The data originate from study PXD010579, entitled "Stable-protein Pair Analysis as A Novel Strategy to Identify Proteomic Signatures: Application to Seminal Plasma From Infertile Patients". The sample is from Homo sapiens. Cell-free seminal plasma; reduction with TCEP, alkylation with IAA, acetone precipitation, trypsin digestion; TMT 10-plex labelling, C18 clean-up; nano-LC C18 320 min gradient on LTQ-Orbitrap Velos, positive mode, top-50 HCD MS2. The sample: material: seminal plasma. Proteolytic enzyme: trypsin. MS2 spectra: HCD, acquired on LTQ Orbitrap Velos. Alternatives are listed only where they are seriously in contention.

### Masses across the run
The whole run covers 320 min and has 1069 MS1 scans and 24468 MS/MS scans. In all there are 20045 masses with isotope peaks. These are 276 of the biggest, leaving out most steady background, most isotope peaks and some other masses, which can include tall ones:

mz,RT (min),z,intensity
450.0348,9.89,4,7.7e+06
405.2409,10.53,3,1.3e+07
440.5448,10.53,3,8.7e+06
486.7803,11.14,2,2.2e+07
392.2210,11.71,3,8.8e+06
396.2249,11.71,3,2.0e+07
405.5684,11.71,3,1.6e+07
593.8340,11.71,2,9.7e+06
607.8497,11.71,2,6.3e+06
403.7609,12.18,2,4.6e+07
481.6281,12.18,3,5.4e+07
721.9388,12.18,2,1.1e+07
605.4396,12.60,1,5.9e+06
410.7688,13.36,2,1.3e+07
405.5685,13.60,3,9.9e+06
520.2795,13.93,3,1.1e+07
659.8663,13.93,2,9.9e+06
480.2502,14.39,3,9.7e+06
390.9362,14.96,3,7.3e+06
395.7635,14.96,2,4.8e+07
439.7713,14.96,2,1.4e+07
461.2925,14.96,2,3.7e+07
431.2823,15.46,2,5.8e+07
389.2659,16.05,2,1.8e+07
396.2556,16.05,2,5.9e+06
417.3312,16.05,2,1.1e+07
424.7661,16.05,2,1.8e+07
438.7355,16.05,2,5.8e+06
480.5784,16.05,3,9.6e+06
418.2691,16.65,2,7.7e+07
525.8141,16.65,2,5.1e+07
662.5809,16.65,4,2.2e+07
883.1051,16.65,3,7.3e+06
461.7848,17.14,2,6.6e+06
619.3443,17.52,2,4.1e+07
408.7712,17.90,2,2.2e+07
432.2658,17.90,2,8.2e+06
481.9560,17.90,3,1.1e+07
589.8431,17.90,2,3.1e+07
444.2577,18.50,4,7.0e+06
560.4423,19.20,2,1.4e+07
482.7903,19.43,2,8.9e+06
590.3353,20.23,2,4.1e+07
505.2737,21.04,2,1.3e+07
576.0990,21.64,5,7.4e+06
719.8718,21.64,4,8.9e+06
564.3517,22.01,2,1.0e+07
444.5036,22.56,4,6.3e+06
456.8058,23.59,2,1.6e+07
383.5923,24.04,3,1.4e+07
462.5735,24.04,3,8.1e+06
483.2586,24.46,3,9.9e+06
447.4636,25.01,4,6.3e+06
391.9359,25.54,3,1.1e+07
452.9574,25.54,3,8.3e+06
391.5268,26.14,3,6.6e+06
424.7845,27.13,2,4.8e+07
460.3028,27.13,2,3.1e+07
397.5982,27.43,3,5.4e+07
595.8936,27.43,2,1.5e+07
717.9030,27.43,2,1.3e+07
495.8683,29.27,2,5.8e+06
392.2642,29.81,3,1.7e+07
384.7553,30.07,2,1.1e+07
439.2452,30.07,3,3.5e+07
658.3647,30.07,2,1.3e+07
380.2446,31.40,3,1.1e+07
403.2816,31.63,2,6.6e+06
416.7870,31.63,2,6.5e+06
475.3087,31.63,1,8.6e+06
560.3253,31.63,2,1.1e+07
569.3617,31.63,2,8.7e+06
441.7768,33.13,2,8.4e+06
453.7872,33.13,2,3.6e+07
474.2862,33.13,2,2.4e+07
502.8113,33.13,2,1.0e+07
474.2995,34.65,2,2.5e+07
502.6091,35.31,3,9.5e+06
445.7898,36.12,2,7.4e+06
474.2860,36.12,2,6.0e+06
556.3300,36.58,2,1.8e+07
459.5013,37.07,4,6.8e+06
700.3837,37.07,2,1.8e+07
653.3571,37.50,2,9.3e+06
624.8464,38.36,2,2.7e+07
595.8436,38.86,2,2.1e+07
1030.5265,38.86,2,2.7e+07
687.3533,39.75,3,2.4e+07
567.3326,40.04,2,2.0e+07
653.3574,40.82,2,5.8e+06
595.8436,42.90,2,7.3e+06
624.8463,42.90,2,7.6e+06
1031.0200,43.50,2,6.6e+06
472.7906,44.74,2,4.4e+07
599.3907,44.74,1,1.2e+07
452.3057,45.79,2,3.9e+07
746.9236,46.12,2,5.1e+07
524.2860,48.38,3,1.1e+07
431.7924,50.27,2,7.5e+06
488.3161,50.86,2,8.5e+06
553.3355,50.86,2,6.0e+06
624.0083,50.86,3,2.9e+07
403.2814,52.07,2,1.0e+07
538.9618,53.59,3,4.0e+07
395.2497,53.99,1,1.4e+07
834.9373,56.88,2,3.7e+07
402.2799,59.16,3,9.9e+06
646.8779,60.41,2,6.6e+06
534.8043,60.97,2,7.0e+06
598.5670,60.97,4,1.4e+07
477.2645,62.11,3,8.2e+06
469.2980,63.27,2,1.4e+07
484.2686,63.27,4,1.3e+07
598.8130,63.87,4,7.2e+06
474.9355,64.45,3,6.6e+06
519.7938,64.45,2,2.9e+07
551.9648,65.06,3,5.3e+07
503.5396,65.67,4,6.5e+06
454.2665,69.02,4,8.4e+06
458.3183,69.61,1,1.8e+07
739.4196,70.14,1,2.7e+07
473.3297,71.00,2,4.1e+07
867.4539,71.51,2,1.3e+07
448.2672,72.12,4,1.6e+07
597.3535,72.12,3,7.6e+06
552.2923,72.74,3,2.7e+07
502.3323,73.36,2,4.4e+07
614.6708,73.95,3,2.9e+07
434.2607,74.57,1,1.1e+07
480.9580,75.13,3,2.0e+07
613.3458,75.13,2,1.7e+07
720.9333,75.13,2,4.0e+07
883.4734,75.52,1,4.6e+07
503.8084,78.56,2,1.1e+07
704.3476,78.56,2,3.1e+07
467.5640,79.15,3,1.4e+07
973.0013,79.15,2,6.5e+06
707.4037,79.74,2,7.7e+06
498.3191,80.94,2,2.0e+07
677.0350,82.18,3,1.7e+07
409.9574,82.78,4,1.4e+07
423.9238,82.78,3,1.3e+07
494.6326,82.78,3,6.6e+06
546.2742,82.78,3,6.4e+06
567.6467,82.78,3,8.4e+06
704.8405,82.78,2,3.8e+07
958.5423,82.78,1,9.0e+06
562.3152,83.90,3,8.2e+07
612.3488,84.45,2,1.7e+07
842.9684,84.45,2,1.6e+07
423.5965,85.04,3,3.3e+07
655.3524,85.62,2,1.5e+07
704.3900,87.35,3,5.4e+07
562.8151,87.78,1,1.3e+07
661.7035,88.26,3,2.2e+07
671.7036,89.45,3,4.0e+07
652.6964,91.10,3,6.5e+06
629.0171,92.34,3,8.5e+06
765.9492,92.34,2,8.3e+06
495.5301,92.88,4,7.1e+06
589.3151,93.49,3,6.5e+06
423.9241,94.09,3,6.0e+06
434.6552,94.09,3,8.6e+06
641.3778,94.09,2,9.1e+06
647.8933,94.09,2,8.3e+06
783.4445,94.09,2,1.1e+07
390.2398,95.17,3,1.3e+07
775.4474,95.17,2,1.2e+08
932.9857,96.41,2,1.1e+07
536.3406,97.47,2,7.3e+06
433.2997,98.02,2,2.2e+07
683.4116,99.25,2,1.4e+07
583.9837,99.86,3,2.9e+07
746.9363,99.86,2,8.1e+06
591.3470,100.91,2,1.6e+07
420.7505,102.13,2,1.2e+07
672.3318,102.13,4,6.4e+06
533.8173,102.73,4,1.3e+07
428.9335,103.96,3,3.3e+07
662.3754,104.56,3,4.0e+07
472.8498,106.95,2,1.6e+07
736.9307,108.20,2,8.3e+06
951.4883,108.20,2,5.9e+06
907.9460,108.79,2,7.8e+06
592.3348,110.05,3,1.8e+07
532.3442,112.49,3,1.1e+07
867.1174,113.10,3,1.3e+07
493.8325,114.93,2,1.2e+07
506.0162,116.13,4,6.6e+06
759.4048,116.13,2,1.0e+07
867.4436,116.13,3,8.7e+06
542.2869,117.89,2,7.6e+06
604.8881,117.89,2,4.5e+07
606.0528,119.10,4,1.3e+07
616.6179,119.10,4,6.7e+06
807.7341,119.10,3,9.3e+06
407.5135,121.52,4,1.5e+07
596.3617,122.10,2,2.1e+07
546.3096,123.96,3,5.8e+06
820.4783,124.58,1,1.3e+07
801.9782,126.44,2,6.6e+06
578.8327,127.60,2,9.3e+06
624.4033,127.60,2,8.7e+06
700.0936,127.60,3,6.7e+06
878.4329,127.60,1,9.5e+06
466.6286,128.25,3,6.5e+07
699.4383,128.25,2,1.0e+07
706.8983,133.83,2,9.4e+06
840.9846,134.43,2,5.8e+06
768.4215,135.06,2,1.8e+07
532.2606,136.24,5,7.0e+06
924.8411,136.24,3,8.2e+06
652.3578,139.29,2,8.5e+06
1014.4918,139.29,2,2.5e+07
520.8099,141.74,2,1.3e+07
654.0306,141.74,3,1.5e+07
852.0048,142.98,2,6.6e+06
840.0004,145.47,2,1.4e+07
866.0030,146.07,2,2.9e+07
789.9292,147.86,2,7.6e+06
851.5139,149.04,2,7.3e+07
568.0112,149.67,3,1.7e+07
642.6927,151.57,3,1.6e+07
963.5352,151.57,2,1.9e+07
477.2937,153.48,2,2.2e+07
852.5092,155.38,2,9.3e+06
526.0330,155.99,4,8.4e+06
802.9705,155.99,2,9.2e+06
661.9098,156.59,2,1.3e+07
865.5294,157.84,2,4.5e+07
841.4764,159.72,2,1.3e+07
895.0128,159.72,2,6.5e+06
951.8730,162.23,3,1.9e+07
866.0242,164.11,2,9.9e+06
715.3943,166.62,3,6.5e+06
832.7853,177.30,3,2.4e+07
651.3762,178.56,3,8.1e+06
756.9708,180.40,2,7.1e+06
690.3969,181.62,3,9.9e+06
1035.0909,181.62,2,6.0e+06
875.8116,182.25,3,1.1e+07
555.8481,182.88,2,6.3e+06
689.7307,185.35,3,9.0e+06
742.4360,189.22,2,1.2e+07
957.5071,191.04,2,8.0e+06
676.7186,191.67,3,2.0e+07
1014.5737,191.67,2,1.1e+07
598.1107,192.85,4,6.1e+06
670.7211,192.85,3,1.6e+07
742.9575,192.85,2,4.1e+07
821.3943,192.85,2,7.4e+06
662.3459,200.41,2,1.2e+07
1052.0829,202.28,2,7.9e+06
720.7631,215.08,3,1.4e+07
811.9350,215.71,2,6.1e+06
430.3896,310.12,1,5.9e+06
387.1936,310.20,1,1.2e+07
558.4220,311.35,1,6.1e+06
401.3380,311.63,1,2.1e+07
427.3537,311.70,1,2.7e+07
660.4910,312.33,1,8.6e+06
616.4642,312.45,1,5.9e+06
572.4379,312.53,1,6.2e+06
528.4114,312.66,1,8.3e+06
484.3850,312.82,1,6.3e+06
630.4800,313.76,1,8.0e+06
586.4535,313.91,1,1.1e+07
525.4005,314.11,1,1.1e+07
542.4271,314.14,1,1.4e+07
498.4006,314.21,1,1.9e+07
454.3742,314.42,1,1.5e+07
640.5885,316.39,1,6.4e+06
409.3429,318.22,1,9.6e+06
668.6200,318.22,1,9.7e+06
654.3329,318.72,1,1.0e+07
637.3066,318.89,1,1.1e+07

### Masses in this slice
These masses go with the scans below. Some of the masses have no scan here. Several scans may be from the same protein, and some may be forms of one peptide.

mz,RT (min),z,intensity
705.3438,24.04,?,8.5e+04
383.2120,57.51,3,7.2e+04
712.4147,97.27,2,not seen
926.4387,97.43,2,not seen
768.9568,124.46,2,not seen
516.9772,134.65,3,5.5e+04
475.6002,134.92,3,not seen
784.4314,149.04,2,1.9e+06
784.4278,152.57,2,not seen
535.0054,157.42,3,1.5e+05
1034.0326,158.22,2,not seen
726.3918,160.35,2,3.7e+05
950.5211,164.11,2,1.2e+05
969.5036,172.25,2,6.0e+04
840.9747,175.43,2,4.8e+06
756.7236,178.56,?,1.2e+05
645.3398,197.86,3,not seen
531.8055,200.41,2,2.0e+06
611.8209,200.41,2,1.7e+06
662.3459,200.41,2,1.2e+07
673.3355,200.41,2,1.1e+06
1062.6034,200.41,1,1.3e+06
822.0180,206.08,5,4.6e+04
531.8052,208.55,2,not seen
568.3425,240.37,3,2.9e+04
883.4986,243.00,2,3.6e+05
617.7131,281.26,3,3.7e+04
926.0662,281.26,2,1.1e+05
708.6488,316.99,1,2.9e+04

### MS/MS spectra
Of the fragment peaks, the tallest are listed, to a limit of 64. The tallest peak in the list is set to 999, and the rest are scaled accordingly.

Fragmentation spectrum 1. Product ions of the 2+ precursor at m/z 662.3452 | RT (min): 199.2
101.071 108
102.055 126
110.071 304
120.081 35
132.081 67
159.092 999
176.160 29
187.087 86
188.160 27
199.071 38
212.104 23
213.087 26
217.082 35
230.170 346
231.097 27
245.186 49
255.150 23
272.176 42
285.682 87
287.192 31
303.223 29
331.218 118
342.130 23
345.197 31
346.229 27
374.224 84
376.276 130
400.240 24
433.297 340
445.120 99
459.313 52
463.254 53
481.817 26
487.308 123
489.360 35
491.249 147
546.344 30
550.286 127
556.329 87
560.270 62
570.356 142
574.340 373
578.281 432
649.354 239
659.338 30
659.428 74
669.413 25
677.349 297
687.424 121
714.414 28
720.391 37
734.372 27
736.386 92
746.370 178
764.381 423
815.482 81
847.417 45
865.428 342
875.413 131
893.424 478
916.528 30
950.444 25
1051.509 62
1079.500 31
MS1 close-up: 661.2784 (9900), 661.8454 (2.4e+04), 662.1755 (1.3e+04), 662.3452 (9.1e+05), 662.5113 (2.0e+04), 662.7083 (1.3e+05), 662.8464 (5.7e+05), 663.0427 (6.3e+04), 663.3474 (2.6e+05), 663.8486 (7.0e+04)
What it could be:
1. (tmt)-TC(cam)SVSEWII (0.99)
From: Beta-microseminoprotein (MSMB, P08118)
Peaks accounted for:
102.055  immonium E
159.092  immonium W
199.071  internal SE-H2O
217.082  internal SE
230.170  tag ion
245.186  y2
303.223  a1
331.218  b1
463.254  a2
491.249  b2
550.286  a3
560.270  b3-H2O
578.281  b3
649.354  a4
659.338  b4-H2O
677.349  b4
736.386  a5
746.370  b5-H2O
764.381  b5
865.428  a6
875.413  b6-H2O
893.424  b6
1051.509  a7
1079.500  b7

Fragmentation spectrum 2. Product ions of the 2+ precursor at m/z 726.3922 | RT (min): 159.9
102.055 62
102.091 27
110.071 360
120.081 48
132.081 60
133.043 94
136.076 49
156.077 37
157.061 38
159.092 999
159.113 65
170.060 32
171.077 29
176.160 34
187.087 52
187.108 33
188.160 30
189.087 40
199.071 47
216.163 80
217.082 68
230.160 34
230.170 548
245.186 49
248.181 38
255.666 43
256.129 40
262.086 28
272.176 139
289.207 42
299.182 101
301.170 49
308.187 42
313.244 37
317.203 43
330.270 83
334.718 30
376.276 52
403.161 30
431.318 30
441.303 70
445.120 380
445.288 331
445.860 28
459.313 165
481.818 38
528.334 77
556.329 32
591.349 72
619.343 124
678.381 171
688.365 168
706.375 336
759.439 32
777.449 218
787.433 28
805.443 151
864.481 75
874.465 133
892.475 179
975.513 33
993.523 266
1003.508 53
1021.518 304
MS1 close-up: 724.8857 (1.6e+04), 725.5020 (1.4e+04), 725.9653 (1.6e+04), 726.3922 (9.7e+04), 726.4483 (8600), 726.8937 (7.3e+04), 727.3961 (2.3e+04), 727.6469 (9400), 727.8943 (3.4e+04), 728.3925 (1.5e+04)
Against scan 1, this peptide measures about 128.09 Da heavier. The peaks in common include that scan's y2. Shifted by that mass: scan 1's b1 to 459.313 (b2 here), b2 to 619.343 (b3 here), b3 to 706.375 (b4 here), b4 to 805.443 (b5 here), b5 to 892.475 (b6 here).
What it could be:
1. K(tmt)TC(cam)SVSEWII (0.95)
From: Beta-microseminoprotein (MSMB, P08118)
Peaks accounted for:
102.055  immonium E
133.043  immonium C(cam)
159.092  immonium W
159.113  internal SV-CO
187.108  internal SV
189.087  internal SE-CO
199.071  internal SE-H2O
217.082  internal SE
230.170  tag ion
245.186  y2
262.086  internal TC(cam)
330.270  a1
403.161  internal SEW
431.318  a2
441.303  b2-H2O
459.313  b2
591.349  a3
619.343  b3
678.381  a4
688.365  b4-H2O
706.375  b4
777.449  a5
787.433  b5-H2O
805.443  b5
864.481  a6
874.465  b6-H2O
892.475  b6
993.523  a7
1003.508  b7-H2O
1021.518  b7

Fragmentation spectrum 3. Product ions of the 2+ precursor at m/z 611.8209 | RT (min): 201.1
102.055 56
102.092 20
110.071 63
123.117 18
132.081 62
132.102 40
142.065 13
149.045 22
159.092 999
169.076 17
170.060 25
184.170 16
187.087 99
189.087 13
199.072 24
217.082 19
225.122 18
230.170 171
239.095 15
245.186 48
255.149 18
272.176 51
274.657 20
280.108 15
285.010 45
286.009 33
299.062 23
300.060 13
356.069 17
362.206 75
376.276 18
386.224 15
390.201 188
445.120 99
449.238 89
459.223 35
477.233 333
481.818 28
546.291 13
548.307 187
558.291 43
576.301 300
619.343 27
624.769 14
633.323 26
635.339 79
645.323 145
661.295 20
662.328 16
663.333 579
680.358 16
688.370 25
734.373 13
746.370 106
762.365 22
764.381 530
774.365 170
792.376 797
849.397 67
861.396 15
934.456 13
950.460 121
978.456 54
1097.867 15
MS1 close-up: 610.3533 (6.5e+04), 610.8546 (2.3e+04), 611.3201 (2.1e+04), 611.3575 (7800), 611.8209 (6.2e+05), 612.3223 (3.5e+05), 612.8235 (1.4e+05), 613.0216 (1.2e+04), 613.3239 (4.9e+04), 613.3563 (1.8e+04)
Against scan 1, the neutral mass is about 101.05 Da lighter. The two peak together, so the shorter may have broken off the longer in the ion source. The peaks in common include that scan's y2. Shifted by that mass: that scan's b2 to 390.201 (b1 here), b3 to 477.233 (b2 here), b4 to 576.301 (b3 here), b5 to 663.333 (b4 here), b6 to 792.376 (b5 here).
What it could be:
1. (tmt)-C(cam)SVSEWII (0.99)
From: Beta-microseminoprotein (MSMB, P08118)
Peaks accounted for:
102.055  immonium E
132.102  y1
159.092  immonium W
189.087  internal SE-CO
199.072  internal SE-H2O
217.082  internal SE
230.170  tag ion
245.186  y2
362.206  a1
390.201  b1
449.238  a2
459.223  b2-H2O
477.233  b2
548.307  a3
558.291  b3-H2O
576.301  b3
635.339  a4
645.323  b4-H2O
663.333  b4
764.381  a5
774.365  b5-H2O
792.376  b5
950.460  a6
978.456  b6

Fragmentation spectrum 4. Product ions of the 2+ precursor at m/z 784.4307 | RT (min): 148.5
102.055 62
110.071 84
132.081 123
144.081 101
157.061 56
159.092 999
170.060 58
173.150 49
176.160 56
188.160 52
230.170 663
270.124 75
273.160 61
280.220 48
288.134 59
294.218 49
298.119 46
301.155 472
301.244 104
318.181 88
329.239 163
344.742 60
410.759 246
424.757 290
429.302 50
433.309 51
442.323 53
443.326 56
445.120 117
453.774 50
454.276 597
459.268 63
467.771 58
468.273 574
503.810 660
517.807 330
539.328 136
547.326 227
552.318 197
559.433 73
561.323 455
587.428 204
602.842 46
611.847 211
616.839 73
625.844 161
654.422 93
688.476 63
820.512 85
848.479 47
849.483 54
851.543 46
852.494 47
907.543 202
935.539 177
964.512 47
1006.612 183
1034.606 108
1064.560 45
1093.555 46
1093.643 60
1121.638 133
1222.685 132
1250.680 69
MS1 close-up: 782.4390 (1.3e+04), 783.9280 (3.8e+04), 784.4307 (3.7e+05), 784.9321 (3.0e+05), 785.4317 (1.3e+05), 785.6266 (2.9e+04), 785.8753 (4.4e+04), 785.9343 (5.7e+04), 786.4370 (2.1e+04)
What it could be:
1. (tmt)-K(tmt)TC(cam)SVSEWI (0.98)
From: Beta-microseminoprotein (MSMB, P08118)
Peaks accounted for:
102.055  immonium E
159.092  immonium W
230.170  tag ion
318.181  y2
459.268  b4-H2O²⁺
468.273  b4²⁺
517.807  b5²⁺
552.318  b6-H2O²⁺
559.433  a1
561.323  b6²⁺
587.428  b1
616.839  b7-H2O²⁺
625.844  b7²⁺
688.476  b2
820.512  a3
907.543  a4
935.539  b4
1006.612  a5
1034.606  b5
1093.643  a6
1121.638  b6
1222.685  a7
1250.680  b7

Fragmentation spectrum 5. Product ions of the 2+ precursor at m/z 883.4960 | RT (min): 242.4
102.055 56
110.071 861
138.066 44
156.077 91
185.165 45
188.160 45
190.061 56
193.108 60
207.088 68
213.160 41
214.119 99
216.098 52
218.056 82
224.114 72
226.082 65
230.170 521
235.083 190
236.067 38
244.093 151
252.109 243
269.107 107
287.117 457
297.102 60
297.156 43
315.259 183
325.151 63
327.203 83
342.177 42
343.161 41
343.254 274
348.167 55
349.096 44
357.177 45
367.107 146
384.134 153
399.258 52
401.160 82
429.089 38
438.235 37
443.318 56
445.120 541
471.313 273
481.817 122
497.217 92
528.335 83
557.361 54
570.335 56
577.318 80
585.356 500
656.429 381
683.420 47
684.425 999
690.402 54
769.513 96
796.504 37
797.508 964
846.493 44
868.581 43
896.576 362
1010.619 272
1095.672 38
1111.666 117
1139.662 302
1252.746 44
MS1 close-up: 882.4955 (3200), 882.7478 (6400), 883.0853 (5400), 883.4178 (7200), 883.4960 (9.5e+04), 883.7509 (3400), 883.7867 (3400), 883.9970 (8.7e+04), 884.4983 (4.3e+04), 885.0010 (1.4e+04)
What it could be: not identified

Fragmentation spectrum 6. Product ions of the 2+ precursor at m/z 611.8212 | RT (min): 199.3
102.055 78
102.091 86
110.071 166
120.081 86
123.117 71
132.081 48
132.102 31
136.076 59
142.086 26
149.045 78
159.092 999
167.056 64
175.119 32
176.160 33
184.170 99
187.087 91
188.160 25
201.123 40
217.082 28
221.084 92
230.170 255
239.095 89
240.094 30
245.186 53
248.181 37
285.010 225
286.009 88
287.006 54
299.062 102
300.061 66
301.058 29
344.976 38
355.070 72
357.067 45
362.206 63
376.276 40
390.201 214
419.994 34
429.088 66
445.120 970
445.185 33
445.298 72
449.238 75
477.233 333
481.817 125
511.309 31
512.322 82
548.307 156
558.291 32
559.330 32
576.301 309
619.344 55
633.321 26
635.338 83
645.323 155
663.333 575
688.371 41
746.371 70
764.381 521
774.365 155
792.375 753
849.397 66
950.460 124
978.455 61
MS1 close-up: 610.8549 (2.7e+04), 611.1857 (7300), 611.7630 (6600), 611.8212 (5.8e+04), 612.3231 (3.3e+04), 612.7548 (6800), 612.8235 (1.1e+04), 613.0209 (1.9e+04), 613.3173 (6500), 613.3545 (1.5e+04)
The same precursor as scan 3, but 2 min earlier. Recurring here: that scan's b1, b2, b3, b4, b5, b6, y1 and y2.
What it could be:
1. (tmt)-C(cam)SVSEWII (0.99)
From: Beta-microseminoprotein (MSMB, P08118)
Peaks accounted for:
102.055  immonium E
132.102  y1
159.092  immonium W
217.082  internal SE
230.170  tag ion
245.186  y2
362.206  a1
390.201  b1
449.238  a2
477.233  b2
548.307  a3
558.291  b3-H2O
576.301  b3
635.338  a4
645.323  b4-H2O
663.333  b4
764.381  a5
774.365  b5-H2O
792.375  b5
950.460  a6
978.455  b6

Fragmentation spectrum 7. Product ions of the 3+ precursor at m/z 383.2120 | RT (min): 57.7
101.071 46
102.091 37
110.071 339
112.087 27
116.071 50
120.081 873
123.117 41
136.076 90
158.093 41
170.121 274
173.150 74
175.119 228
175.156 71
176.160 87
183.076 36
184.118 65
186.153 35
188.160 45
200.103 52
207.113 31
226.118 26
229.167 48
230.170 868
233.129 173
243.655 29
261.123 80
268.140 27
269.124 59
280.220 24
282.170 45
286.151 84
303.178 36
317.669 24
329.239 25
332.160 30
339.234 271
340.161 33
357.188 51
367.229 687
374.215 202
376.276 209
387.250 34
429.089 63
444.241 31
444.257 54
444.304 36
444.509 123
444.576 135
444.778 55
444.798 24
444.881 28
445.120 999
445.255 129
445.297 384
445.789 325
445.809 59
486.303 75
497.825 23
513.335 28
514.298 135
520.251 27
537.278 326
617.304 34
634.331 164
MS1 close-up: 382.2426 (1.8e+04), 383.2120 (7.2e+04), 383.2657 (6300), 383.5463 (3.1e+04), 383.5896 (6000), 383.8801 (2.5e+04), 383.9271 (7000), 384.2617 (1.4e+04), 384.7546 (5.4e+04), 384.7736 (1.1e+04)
What it could be:
1. (tmt)-HFPYAQR (0.99)
From: Nucleotide exchange factor SIL1 (SIL1, Q9H173)
Peaks accounted for:
101.071  immonium Q
110.071  immonium H
112.087  immonium R-NH3
120.081  immonium F
136.076  immonium Y
158.093  y1-NH3
175.119  y1
184.118  b1²⁺
200.103  internal AQ
230.170  tag ion
233.129  internal PY-CO
261.123  internal PY
286.151  y2-NH3
303.178  y2
317.669  y5²⁺
332.160  internal PYA
339.234  a1
357.188  y3-NH3
367.229  b1
374.215  y3
486.303  a2
514.298  b2
520.251  y4-NH3
537.278  y4
617.304  y5-NH3
634.331  y5

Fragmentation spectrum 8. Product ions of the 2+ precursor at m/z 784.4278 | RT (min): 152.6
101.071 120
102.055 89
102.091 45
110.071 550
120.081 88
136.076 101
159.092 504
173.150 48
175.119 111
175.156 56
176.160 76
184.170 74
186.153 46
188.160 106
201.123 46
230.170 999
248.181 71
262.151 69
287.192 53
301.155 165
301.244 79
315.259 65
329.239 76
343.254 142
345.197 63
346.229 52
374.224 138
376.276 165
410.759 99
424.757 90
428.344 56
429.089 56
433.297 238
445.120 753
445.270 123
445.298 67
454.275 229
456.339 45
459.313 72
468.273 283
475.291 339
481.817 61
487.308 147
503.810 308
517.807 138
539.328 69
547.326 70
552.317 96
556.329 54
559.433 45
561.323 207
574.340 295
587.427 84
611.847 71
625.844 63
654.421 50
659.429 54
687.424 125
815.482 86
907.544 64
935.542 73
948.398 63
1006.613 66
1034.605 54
What it could be:
1. (tmt)-K(tmt)TC(cam)SVSEWI (0.35)
From: Beta-microseminoprotein (MSMB, P08118), if the peptide is right
Peaks accounted for:
102.055  immonium E
159.092  immonium W
230.170  tag ion
468.273  b4²⁺
517.807  b5²⁺
552.317  b6-H2O²⁺
559.433  a1
561.323  b6²⁺
587.427  b1
625.844  b7²⁺
907.544  a4
935.542  b4
1006.613  a5
1034.605  b5

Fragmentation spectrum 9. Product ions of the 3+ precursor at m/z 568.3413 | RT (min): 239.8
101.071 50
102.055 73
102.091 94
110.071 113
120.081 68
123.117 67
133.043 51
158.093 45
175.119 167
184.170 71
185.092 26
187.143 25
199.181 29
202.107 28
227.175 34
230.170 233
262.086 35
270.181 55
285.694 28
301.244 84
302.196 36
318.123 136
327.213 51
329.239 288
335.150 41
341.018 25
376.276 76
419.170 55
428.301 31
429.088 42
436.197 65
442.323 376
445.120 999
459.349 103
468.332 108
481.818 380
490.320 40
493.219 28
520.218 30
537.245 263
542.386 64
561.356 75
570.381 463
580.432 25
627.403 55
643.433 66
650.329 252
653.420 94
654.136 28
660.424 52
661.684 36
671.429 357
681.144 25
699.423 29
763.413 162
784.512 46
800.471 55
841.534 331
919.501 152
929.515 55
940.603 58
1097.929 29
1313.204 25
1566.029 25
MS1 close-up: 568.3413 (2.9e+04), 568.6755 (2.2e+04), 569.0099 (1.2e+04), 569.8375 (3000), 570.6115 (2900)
What it could be:
1. (tmt)-VLQTLGVLLTTC(cam)R (0.99)
From: Nucleotide exchange factor SIL1 (SIL1, Q9H173)
Peaks accounted for:
101.071  immonium Q
133.043  immonium C(cam)
158.093  y1-NH3
175.119  y1
199.181  internal LL-CO
227.175  internal LL
230.170  tag ion
262.086  internal TC(cam)
270.181  internal LGV
301.244  a1
318.123  y2-NH3
329.239  b1
335.150  y2
419.170  y3-NH3
436.197  y3
442.323  b2
520.218  y4-NH3
537.245  y4
542.386  a3
570.381  b3
643.433  a4
650.329  y5
653.420  b4-H2O
671.429  b4
763.413  y6
784.512  b5
841.534  b6
919.501  y8
940.603  b7

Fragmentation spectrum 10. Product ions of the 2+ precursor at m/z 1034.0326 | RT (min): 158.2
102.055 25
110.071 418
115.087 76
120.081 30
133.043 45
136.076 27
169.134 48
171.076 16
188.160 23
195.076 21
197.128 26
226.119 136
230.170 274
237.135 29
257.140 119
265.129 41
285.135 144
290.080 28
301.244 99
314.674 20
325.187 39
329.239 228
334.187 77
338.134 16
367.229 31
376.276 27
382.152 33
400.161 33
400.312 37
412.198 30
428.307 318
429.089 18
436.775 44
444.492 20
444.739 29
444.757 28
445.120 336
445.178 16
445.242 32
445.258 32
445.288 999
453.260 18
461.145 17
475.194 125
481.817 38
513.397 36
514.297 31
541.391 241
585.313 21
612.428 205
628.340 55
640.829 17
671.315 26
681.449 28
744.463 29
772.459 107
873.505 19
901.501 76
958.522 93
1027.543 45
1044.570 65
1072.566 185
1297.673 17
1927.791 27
What it could be:
1. (tmt)-VVIAC(cam)EGNPQVPVHFDG (0.99)
From: Ribonuclease 4 (RNASE4, P34096)
Peaks accounted for:
102.055  immonium E
110.071  immonium H
120.081  immonium F
133.043  immonium C(cam)
169.134  internal VP-CO
197.128  internal VP
226.119  internal PQ
230.170  tag ion
237.135  internal VH
257.140  internal HF-CO
285.135  internal HF
290.080  internal C(cam)E
301.244  a1
325.187  internal PQV
329.239  b1
334.187  internal PVH
338.134  y3
400.161  internal HFD
400.312  a2
428.307  b2
461.145  internal C(cam)EGN
475.194  y4
513.397  a3
541.391  b3
612.428  b4
671.315  y6
744.463  a5
772.459  b5
873.505  a6
901.501  b6
958.522  b7
1044.570  a8
1072.566  b8
1297.673  b10

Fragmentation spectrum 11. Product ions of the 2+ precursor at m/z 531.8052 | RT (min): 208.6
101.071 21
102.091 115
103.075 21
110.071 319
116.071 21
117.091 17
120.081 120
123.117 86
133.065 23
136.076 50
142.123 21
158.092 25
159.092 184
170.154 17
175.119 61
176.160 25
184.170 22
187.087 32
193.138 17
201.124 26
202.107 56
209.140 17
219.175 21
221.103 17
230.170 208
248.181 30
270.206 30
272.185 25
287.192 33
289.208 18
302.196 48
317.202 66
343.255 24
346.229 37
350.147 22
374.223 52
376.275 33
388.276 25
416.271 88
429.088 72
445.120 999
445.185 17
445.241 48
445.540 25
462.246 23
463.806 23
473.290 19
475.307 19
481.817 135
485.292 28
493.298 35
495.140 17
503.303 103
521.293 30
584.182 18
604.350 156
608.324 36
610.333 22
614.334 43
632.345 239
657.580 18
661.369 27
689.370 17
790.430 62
Compared with scan 3, the neutral mass is about 160.03 Da lighter. Shifted by that mass: scan 3's b2 to 317.202 (b1 here), b3 to 416.271 (b2 here), b4 to 503.303 (b3 here), b5 to 632.345 (b4 here).
What it could be:
1. (tmt)-SVSEWII (0.80)
From: Beta-microseminoprotein (MSMB, P08118), if the peptide is right
Peaks accounted for:
159.092  immonium W
230.170  tag ion
289.208  a1
317.202  b1
388.276  a2
416.271  b2
475.307  a3
485.292  b3-H2O
503.303  b3
604.350  a4
614.334  b4-H2O
632.345  b4

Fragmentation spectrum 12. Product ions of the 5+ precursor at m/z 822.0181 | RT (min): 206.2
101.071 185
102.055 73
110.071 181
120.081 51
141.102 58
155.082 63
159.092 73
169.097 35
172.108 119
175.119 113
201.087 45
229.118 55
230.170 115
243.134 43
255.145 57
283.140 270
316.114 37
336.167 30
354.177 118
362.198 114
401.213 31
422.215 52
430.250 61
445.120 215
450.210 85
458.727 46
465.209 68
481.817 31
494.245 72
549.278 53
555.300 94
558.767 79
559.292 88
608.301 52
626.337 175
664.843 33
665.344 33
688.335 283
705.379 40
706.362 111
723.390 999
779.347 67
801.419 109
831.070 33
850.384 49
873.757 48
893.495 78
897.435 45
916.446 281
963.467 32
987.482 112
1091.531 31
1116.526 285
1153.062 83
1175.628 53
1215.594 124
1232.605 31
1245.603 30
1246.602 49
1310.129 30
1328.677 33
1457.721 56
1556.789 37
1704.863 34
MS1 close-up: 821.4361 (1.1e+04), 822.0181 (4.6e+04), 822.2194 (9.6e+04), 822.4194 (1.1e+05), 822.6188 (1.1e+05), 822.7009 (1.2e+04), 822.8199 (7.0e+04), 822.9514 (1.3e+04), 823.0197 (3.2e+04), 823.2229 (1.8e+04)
What it could be:
1. (tmt)-AEEELDAEVLEVFHPTHEWQALQPGQAVPAGSHVR (0.99)
From: Nucleotide exchange factor SIL1 (SIL1, Q9H173)
Peaks accounted for:
101.071  immonium Q
102.055  immonium E
110.071  immonium H
120.081  immonium F
141.102  internal PA-CO
155.082  internal PG
159.092  immonium W
169.097  internal PA
175.119  y1
201.087  internal AE
229.118  internal LD
230.170  tag ion
243.134  internal EL
283.140  internal QPG
316.114  internal DAE
336.167  internal HPT
354.177  internal PGQA
362.198  y7²⁺
430.250  b2
450.210  internal PAGSH
465.209  internal PTHE
549.278  internal PAGSHV
555.300  y5
559.292  b3
626.337  y6
688.335  b4
705.379  y7-H2O
706.362  y7-NH3
723.390  y7
779.347  internal PTHEWQ
801.419  b5
831.070  b19³⁺
873.757  b20³⁺
893.495  y9
897.435  b21³⁺
916.446  b6
987.482  b7
1116.526  b8
1153.062  b18²⁺
1175.628  y12
1215.594  b9
1232.605  b32³⁺
1310.129  b20²⁺
1328.677  b10
1457.721  b11
1556.789  b12

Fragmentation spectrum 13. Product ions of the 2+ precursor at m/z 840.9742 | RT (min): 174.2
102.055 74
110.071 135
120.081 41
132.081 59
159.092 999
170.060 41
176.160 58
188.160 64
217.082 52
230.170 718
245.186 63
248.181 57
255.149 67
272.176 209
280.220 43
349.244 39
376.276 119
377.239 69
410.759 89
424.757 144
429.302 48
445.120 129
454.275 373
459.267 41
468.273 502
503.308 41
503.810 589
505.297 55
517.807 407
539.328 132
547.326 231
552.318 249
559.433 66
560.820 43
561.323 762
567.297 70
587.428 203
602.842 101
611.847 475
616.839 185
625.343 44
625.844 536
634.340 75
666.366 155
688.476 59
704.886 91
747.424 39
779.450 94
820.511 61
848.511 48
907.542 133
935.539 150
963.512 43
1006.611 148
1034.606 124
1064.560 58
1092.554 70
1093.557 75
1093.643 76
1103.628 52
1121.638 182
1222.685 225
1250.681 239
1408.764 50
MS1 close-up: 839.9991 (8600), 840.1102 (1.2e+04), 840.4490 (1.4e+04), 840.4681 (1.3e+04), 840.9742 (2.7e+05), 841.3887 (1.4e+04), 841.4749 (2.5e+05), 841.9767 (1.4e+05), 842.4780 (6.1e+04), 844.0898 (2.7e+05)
Relative to scan 2, this peptide measures about 229.16 Da heavier. Shared peaks include scan 2's y2. Moved by the same mass: that scan's b2 to 688.476, b3 to 848.511, b4 to 935.539, b5 to 1034.606, b6 to 1121.638.
What it could be:
1. (tmt)-K(tmt)TC(cam)SVSEWII (0.99)
From: Beta-microseminoprotein (MSMB, P08118)
Peaks accounted for:
102.055  immonium E
159.092  immonium W
217.082  internal SE
230.170  tag ion
245.186  y2
517.807  b5²⁺
552.318  b6-H2O²⁺
559.433  a1
561.323  b6²⁺
587.428  b1
616.839  b7-H2O²⁺
625.844  b7²⁺
688.476  b2
820.511  a3
848.511  b3
907.542  a4
935.539  b4
1006.611  a5
1034.606  b5
1093.643  a6
1103.628  b6-H2O
1121.638  b6
1222.685  a7
1250.681  b7

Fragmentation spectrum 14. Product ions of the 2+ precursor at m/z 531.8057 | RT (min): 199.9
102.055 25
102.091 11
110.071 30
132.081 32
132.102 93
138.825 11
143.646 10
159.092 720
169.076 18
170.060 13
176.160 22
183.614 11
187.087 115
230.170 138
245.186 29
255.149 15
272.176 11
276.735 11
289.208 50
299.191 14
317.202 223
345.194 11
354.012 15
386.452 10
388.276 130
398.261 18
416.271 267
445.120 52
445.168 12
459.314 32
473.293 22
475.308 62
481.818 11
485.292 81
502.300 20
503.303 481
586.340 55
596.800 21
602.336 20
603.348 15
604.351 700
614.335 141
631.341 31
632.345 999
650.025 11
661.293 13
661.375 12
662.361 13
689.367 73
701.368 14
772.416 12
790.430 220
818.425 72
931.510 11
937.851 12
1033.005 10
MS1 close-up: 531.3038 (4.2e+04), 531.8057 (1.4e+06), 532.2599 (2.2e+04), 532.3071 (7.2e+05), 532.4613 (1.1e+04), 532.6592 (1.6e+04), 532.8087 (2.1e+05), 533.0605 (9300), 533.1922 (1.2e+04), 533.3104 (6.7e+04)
Against scan 3, the neutral mass is about 160.03 Da lighter. The two peak together, so the shorter may have broken off the longer in the ion source. The peaks in common include that scan's y1 and y2. Shifted by that mass: scan 3's b2 to 317.202 (b1 here), b3 to 416.271 (b2 here), b4 to 503.303 (b3 here), b5 to 632.345 (b4 here), b6 to 818.425 (b5 here).
What it could be:
1. (tmt)-SVSEWII (0.98)
From: Beta-microseminoprotein (MSMB, P08118)
Peaks accounted for:
102.055  immonium E
132.102  y1
159.092  immonium W
230.170  tag ion
245.186  y2
289.208  a1
317.202  b1
388.276  a2
398.261  b2-H2O
416.271  b2
475.308  a3
485.292  b3-H2O
503.303  b3
604.351  a4
614.335  b4-H2O
632.345  b4
790.430  a5
818.425  b5
931.510  b6

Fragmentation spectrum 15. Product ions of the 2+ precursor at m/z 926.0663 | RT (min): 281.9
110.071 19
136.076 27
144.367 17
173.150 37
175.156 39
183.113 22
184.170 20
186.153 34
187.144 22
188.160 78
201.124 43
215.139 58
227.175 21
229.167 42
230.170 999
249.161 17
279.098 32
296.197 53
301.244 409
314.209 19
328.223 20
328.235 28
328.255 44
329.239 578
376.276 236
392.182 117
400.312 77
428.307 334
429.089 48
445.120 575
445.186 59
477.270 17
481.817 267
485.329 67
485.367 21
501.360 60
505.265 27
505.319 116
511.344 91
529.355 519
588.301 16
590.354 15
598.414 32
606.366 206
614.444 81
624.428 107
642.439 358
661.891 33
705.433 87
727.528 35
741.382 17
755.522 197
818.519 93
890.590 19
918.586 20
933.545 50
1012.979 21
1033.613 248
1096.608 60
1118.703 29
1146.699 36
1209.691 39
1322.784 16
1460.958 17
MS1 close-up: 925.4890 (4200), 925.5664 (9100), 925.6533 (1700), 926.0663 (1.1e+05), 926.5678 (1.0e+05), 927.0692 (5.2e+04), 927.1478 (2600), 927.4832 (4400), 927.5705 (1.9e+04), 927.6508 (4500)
What it could be:
1. (tmt)-VVTLLYDLVTEK(tmt) (0.99)
From: Nucleotide exchange factor SIL1 (SIL1, Q9H173)
Peaks accounted for:
136.076  immonium Y
183.113  internal VT-H2O
187.144  internal TL-CO
201.124  internal VT
215.139  internal TL
227.175  internal LL
230.170  tag ion
279.098  internal YD
296.197  internal VTL-H2O
301.244  a1
314.209  internal VTL
328.223  internal TLL
329.239  b1
376.276  y1
392.182  internal LYD
400.312  a2
428.307  b2
501.360  a3
505.265  internal LLYD
505.319  y2
511.344  b3-H2O
529.355  b3
606.366  y3
614.444  a4
624.428  b4-H2O
642.439  b4
661.891  y9²⁺
705.433  y4
727.528  a5
755.522  b5
818.519  y5
890.590  a6
918.586  b6
933.545  y6
1033.613  b7
1096.608  y7
1118.703  a8
1146.699  b8
1209.691  y8
1322.784  y9

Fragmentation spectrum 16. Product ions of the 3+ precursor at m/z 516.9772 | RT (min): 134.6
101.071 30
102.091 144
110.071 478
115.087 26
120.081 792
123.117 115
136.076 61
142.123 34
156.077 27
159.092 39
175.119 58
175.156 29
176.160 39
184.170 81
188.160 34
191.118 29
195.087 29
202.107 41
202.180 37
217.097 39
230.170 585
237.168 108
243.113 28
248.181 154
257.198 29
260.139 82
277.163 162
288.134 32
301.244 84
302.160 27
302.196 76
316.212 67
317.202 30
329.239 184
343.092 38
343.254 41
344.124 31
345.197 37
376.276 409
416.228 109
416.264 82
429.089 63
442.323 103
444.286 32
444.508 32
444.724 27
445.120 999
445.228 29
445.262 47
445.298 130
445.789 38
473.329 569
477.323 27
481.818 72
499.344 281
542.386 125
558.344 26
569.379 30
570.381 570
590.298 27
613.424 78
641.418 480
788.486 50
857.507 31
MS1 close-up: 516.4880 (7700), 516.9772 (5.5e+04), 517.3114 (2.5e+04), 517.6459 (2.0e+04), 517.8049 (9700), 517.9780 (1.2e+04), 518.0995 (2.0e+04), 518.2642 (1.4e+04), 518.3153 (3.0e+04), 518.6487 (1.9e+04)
What it could be:
1. (tmt)-VLGAAFSSNPK(tmt) (0.99)
From: Nucleotide exchange factor SIL1 (SIL1, Q9H173)
Peaks accounted for:
120.081  immonium F
230.170  tag ion
237.168  y2²⁺
301.244  a1
329.239  b1
376.276  y1
442.323  b2
473.329  y2
499.344  b3
542.386  a4
570.381  b4
613.424  a5
641.418  b5
788.486  b6
857.507  b7-H2O

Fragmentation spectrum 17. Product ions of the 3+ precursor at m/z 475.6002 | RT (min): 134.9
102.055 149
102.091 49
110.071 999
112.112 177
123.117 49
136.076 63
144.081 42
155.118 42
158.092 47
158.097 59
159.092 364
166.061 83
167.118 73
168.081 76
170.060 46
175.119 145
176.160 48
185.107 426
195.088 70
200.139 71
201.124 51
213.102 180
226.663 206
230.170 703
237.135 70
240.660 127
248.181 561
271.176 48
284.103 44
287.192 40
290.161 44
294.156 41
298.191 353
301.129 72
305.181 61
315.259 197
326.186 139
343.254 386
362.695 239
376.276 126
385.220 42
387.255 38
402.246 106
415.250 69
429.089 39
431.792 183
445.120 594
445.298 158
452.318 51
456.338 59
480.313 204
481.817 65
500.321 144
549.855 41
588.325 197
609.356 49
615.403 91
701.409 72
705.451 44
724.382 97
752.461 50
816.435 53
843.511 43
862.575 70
What it could be:
1. (tmt)-IHEDIWNIR (0.99)
From: Ribonuclease 4 (RNASE4, P34096)
Peaks accounted for:
102.055  immonium E
110.071  immonium H
158.092  y1-NH3
159.092  immonium W
175.119  y1
230.170  tag ion
240.660  b2²⁺
271.176  y2-NH3
305.181  b3²⁺
315.259  a1
343.254  b1
362.695  b4²⁺
385.220  y3-NH3
402.246  y3
452.318  a2
480.313  b2
588.325  y4
609.356  b3
701.409  y5
724.382  b4
816.435  y6

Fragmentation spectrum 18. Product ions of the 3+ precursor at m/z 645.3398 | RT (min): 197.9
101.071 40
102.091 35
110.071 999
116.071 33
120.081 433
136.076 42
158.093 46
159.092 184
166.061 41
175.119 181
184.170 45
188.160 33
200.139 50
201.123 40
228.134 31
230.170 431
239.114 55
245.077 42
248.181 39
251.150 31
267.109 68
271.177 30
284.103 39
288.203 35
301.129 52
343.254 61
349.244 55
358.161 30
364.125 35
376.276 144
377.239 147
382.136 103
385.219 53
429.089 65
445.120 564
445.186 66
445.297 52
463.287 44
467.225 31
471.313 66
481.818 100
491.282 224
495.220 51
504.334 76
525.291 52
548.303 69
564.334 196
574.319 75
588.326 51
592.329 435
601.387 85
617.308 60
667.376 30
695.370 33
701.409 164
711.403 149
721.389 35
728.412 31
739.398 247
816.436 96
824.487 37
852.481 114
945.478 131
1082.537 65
Against scan 17, this peptide measures about 509.22 Da heavier. Shared peaks include that scan's y1, y4, y5 and y6. Shifted by that mass, divided by the ion's charge: scan 17's b1 to 852.481 (b5 here), b4²⁺ to 617.308 (b8²⁺ here).
What it could be:
1. (tmt)-FNTFIHEDIWNIR (0.99)
From: Ribonuclease 4 (RNASE4, P34096)
Peaks accounted for:
110.071  immonium H
120.081  immonium F
158.093  y1-NH3
159.092  immonium W
175.119  y1
200.139  internal NI-CO
228.134  internal NI
230.170  tag ion
239.114  internal HE-CO
245.077  internal ED
251.150  internal IH
267.109  internal HE
271.177  y2-NH3
288.203  y2
301.129  internal WN
349.244  a1
358.161  internal EDI
364.125  internal HED-H2O
377.239  b1
382.136  internal HED
385.219  y3-NH3
463.287  a2
491.282  b2
495.220  internal IHED
564.334  a3
574.319  b3-H2O
588.326  y4
592.329  b3
617.308  b8²⁺
701.409  y5
711.403  a4
721.389  b4-H2O
739.398  b4
816.436  y6
824.487  a5
852.481  b5
945.478  y7
1082.537  y8

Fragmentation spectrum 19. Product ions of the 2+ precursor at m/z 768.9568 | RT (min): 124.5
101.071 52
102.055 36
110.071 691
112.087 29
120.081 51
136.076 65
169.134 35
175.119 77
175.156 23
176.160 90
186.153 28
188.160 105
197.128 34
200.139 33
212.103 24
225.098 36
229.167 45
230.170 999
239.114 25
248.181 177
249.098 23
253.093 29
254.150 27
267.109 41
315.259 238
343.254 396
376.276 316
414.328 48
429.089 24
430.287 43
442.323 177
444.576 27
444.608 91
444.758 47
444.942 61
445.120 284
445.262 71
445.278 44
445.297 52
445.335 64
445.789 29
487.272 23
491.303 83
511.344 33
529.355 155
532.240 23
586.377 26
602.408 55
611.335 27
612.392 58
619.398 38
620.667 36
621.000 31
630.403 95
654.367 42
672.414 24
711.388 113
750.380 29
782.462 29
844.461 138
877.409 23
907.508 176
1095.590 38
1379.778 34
What it could be:
1. (tmt)-LVSTPVGYDK(tmt) (0.99)
From: Beta-microseminoprotein (MSMB, P08118)
Peaks accounted for:
136.076  immonium Y
230.170  tag ion
254.150  internal PVG
315.259  a1
343.254  b1
376.276  y1
414.328  a2
442.323  b2
491.303  y2
511.344  b3-H2O
529.355  b3
532.240  internal PVGYD
602.408  a4
612.392  b4-H2O
630.403  b4
654.367  y3
711.388  y4
907.508  y6
1095.590  y8

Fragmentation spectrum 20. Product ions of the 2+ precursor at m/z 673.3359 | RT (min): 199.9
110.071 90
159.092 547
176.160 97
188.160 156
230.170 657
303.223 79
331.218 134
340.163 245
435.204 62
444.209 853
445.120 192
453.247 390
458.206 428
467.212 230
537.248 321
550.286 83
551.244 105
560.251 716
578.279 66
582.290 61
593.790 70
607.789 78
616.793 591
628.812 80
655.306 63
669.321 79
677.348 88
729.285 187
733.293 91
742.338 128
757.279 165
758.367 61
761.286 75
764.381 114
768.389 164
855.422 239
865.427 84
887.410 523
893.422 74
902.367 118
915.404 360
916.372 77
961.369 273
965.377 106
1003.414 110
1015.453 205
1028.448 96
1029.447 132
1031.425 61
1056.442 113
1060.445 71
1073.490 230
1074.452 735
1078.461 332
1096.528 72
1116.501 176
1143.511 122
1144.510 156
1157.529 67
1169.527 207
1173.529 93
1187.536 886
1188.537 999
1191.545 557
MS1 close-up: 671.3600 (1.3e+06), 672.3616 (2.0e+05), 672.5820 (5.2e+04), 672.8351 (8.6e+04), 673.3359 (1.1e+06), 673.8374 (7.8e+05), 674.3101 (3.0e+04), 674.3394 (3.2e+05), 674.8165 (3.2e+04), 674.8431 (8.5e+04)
What it could be:
1. (tmt)-TC(cam)SVSEWII and a sodium ion in place of a proton (+21.982 Da), position not fixed by the fragments (0.40)
From: Beta-microseminoprotein (MSMB, P08118), if the peptide is right
Peaks accounted for:
159.092  immonium W
230.170  tag ion
303.223  a1
331.218  b1
550.286  a3
578.279  b3
582.290  y4
669.321  y5
677.348  b4
764.381  b5
768.389  y6
855.422  y7
887.410  a6
915.404  b6
1015.453  y8

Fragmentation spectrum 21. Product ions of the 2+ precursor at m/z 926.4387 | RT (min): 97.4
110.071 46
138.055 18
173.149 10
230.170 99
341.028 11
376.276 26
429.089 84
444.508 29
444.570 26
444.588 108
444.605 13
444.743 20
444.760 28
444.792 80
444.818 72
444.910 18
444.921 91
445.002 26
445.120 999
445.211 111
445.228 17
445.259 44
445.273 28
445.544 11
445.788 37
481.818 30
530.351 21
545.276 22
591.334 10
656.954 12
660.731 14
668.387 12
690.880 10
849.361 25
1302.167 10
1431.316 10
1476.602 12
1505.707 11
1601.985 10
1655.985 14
What it could be: unassigned

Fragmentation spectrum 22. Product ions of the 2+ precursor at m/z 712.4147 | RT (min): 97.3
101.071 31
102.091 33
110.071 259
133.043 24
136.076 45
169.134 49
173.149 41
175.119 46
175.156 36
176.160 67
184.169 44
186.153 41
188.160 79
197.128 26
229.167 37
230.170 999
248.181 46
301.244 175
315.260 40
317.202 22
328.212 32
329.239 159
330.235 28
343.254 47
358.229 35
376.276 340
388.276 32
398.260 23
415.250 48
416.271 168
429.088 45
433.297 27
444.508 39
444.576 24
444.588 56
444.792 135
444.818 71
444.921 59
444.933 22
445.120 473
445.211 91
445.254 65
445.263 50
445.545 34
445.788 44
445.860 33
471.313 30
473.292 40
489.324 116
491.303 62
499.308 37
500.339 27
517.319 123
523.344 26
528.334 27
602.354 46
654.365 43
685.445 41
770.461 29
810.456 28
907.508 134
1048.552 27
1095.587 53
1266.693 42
Relative to scan 19, the neutral mass is about 113.08 Da lighter. The peaks in common include scan 19's y1, y2, y3, y6 and y8. Moved by the same mass: that scan's b2 to 329.239 (b1 here), b3 to 416.271 (b2 here), b4 to 517.319 (b3 here).
What it could be:
1. (tmt)-VSTPVGYDK(tmt) (0.99)
From: Beta-microseminoprotein (MSMB, P08118)
Peaks accounted for:
136.076  immonium Y
230.170  tag ion
301.244  a1
329.239  b1
376.276  y1
388.276  a2
398.260  b2-H2O
416.271  b2
445.254  y6-H2O²⁺
473.292  y2-H2O
489.324  a3
491.303  y2
499.308  b3-H2O
517.319  b3
654.365  y3
770.461  b6
810.456  y5
907.508  y6
1048.552  b8
1095.587  y8

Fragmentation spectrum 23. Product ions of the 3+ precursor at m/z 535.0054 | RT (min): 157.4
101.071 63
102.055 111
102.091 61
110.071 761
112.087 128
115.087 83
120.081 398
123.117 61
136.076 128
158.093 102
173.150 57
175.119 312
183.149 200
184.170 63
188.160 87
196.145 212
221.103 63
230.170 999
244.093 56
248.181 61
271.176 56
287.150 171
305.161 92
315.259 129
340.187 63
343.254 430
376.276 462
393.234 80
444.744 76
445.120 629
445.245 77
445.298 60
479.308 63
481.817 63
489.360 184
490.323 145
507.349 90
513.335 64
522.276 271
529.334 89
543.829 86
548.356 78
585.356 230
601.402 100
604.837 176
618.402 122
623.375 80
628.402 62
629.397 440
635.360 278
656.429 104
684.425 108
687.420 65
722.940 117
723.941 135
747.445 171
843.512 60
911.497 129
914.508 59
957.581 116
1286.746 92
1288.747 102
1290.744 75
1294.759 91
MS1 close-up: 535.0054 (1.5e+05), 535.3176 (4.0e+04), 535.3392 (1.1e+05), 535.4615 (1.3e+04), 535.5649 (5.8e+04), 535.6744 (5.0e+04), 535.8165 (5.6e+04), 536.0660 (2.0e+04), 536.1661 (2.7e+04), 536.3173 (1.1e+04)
What it could be:
1. (tmt)-LFRPIEELK(tmt) (0.99)
From: Nucleotide exchange factor SIL1 (SIL1, Q9H173)
Peaks accounted for:
102.055  immonium E
112.087  immonium R-NH3
120.081  immonium F
230.170  tag ion
315.259  a1
340.187  internal PIE
343.254  b1
376.276  y1
489.360  y2
490.323  b2
529.334  precursor-NH3³⁺
618.402  y3
629.397  b3-NH3
747.445  y4
957.581  y6

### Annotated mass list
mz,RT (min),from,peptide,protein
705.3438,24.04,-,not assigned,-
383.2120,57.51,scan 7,(tmt)-HFPYAQR,SIL1
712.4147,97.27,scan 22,(tmt)-VSTPVGYDK(tmt),MSMB
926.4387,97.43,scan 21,not assigned,-
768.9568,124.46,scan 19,(tmt)-LVSTPVGYDK(tmt),MSMB
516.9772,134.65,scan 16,(tmt)-VLGAAFSSNPK(tmt),SIL1
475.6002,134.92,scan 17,(tmt)-IHEDIWNIR,RNASE4
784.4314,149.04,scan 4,(tmt)-K(tmt)TC(cam)SVSEWI,MSMB
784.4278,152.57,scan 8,(tmt)-K(tmt)TC(cam)SVSEWI (only a guess),"MSMB, if the peptide is right"
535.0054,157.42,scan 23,(tmt)-LFRPIEELK(tmt),SIL1
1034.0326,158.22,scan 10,(tmt)-VVIAC(cam)EGNPQVPVHFDG,RNASE4
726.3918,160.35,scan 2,K(tmt)TC(cam)SVSEWII,MSMB
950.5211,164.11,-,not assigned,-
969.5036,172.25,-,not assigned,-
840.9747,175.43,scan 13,(tmt)-K(tmt)TC(cam)SVSEWII,MSMB
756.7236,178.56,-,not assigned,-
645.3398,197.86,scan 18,(tmt)-FNTFIHEDIWNIR,RNASE4
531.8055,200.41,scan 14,(tmt)-SVSEWII,MSMB
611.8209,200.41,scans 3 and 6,(tmt)-C(cam)SVSEWII,MSMB
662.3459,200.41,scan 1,(tmt)-TC(cam)SVSEWII,MSMB
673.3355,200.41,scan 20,(tmt)-TC(cam)SVSEWII with a sodium ion in place of a proton (+21.982 Da); the site is not settled (only a guess),"MSMB, if the peptide is right"
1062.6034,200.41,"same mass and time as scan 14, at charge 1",(tmt)-SVSEWII,MSMB
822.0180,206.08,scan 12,(tmt)-AEEELDAEVLEVFHPTHEWQALQPGQAVPAGSHVR,SIL1
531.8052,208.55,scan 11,(tmt)-SVSEWII (uncertain),"MSMB, if the peptide is right"
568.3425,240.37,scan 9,(tmt)-VLQTLGVLLTTC(cam)R,SIL1
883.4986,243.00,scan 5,not assigned,-
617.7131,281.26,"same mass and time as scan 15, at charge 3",(tmt)-VVTLLYDLVTEK(tmt),SIL1
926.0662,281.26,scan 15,(tmt)-VVTLLYDLVTEK(tmt),SIL1
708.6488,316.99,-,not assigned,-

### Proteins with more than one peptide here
- Scans 1, 2, 3, 4, 6, 13, 14, 19 and 22: 7 peptides of Beta-microseminoprotein (MSMB, P08118). These scans cover residues 72-81 and 105-114 of its 114 residues. Scans 8, 11 and 20 may belong here too.
- Scans 7, 9, 12, 15, 16 and 23: 6 peptides of Nucleotide exchange factor SIL1 (SIL1, Q9H173). These scans cover residues 58-92, 160-168, 249-259, 299-305, 332-343 and 397-409 of its 461 residues.
- Scans 10, 17 and 18: 3 peptides of Ribonuclease 4 (RNASE4, P34096). These scans cover residues 70-82 and 131-147 of its 147 residues.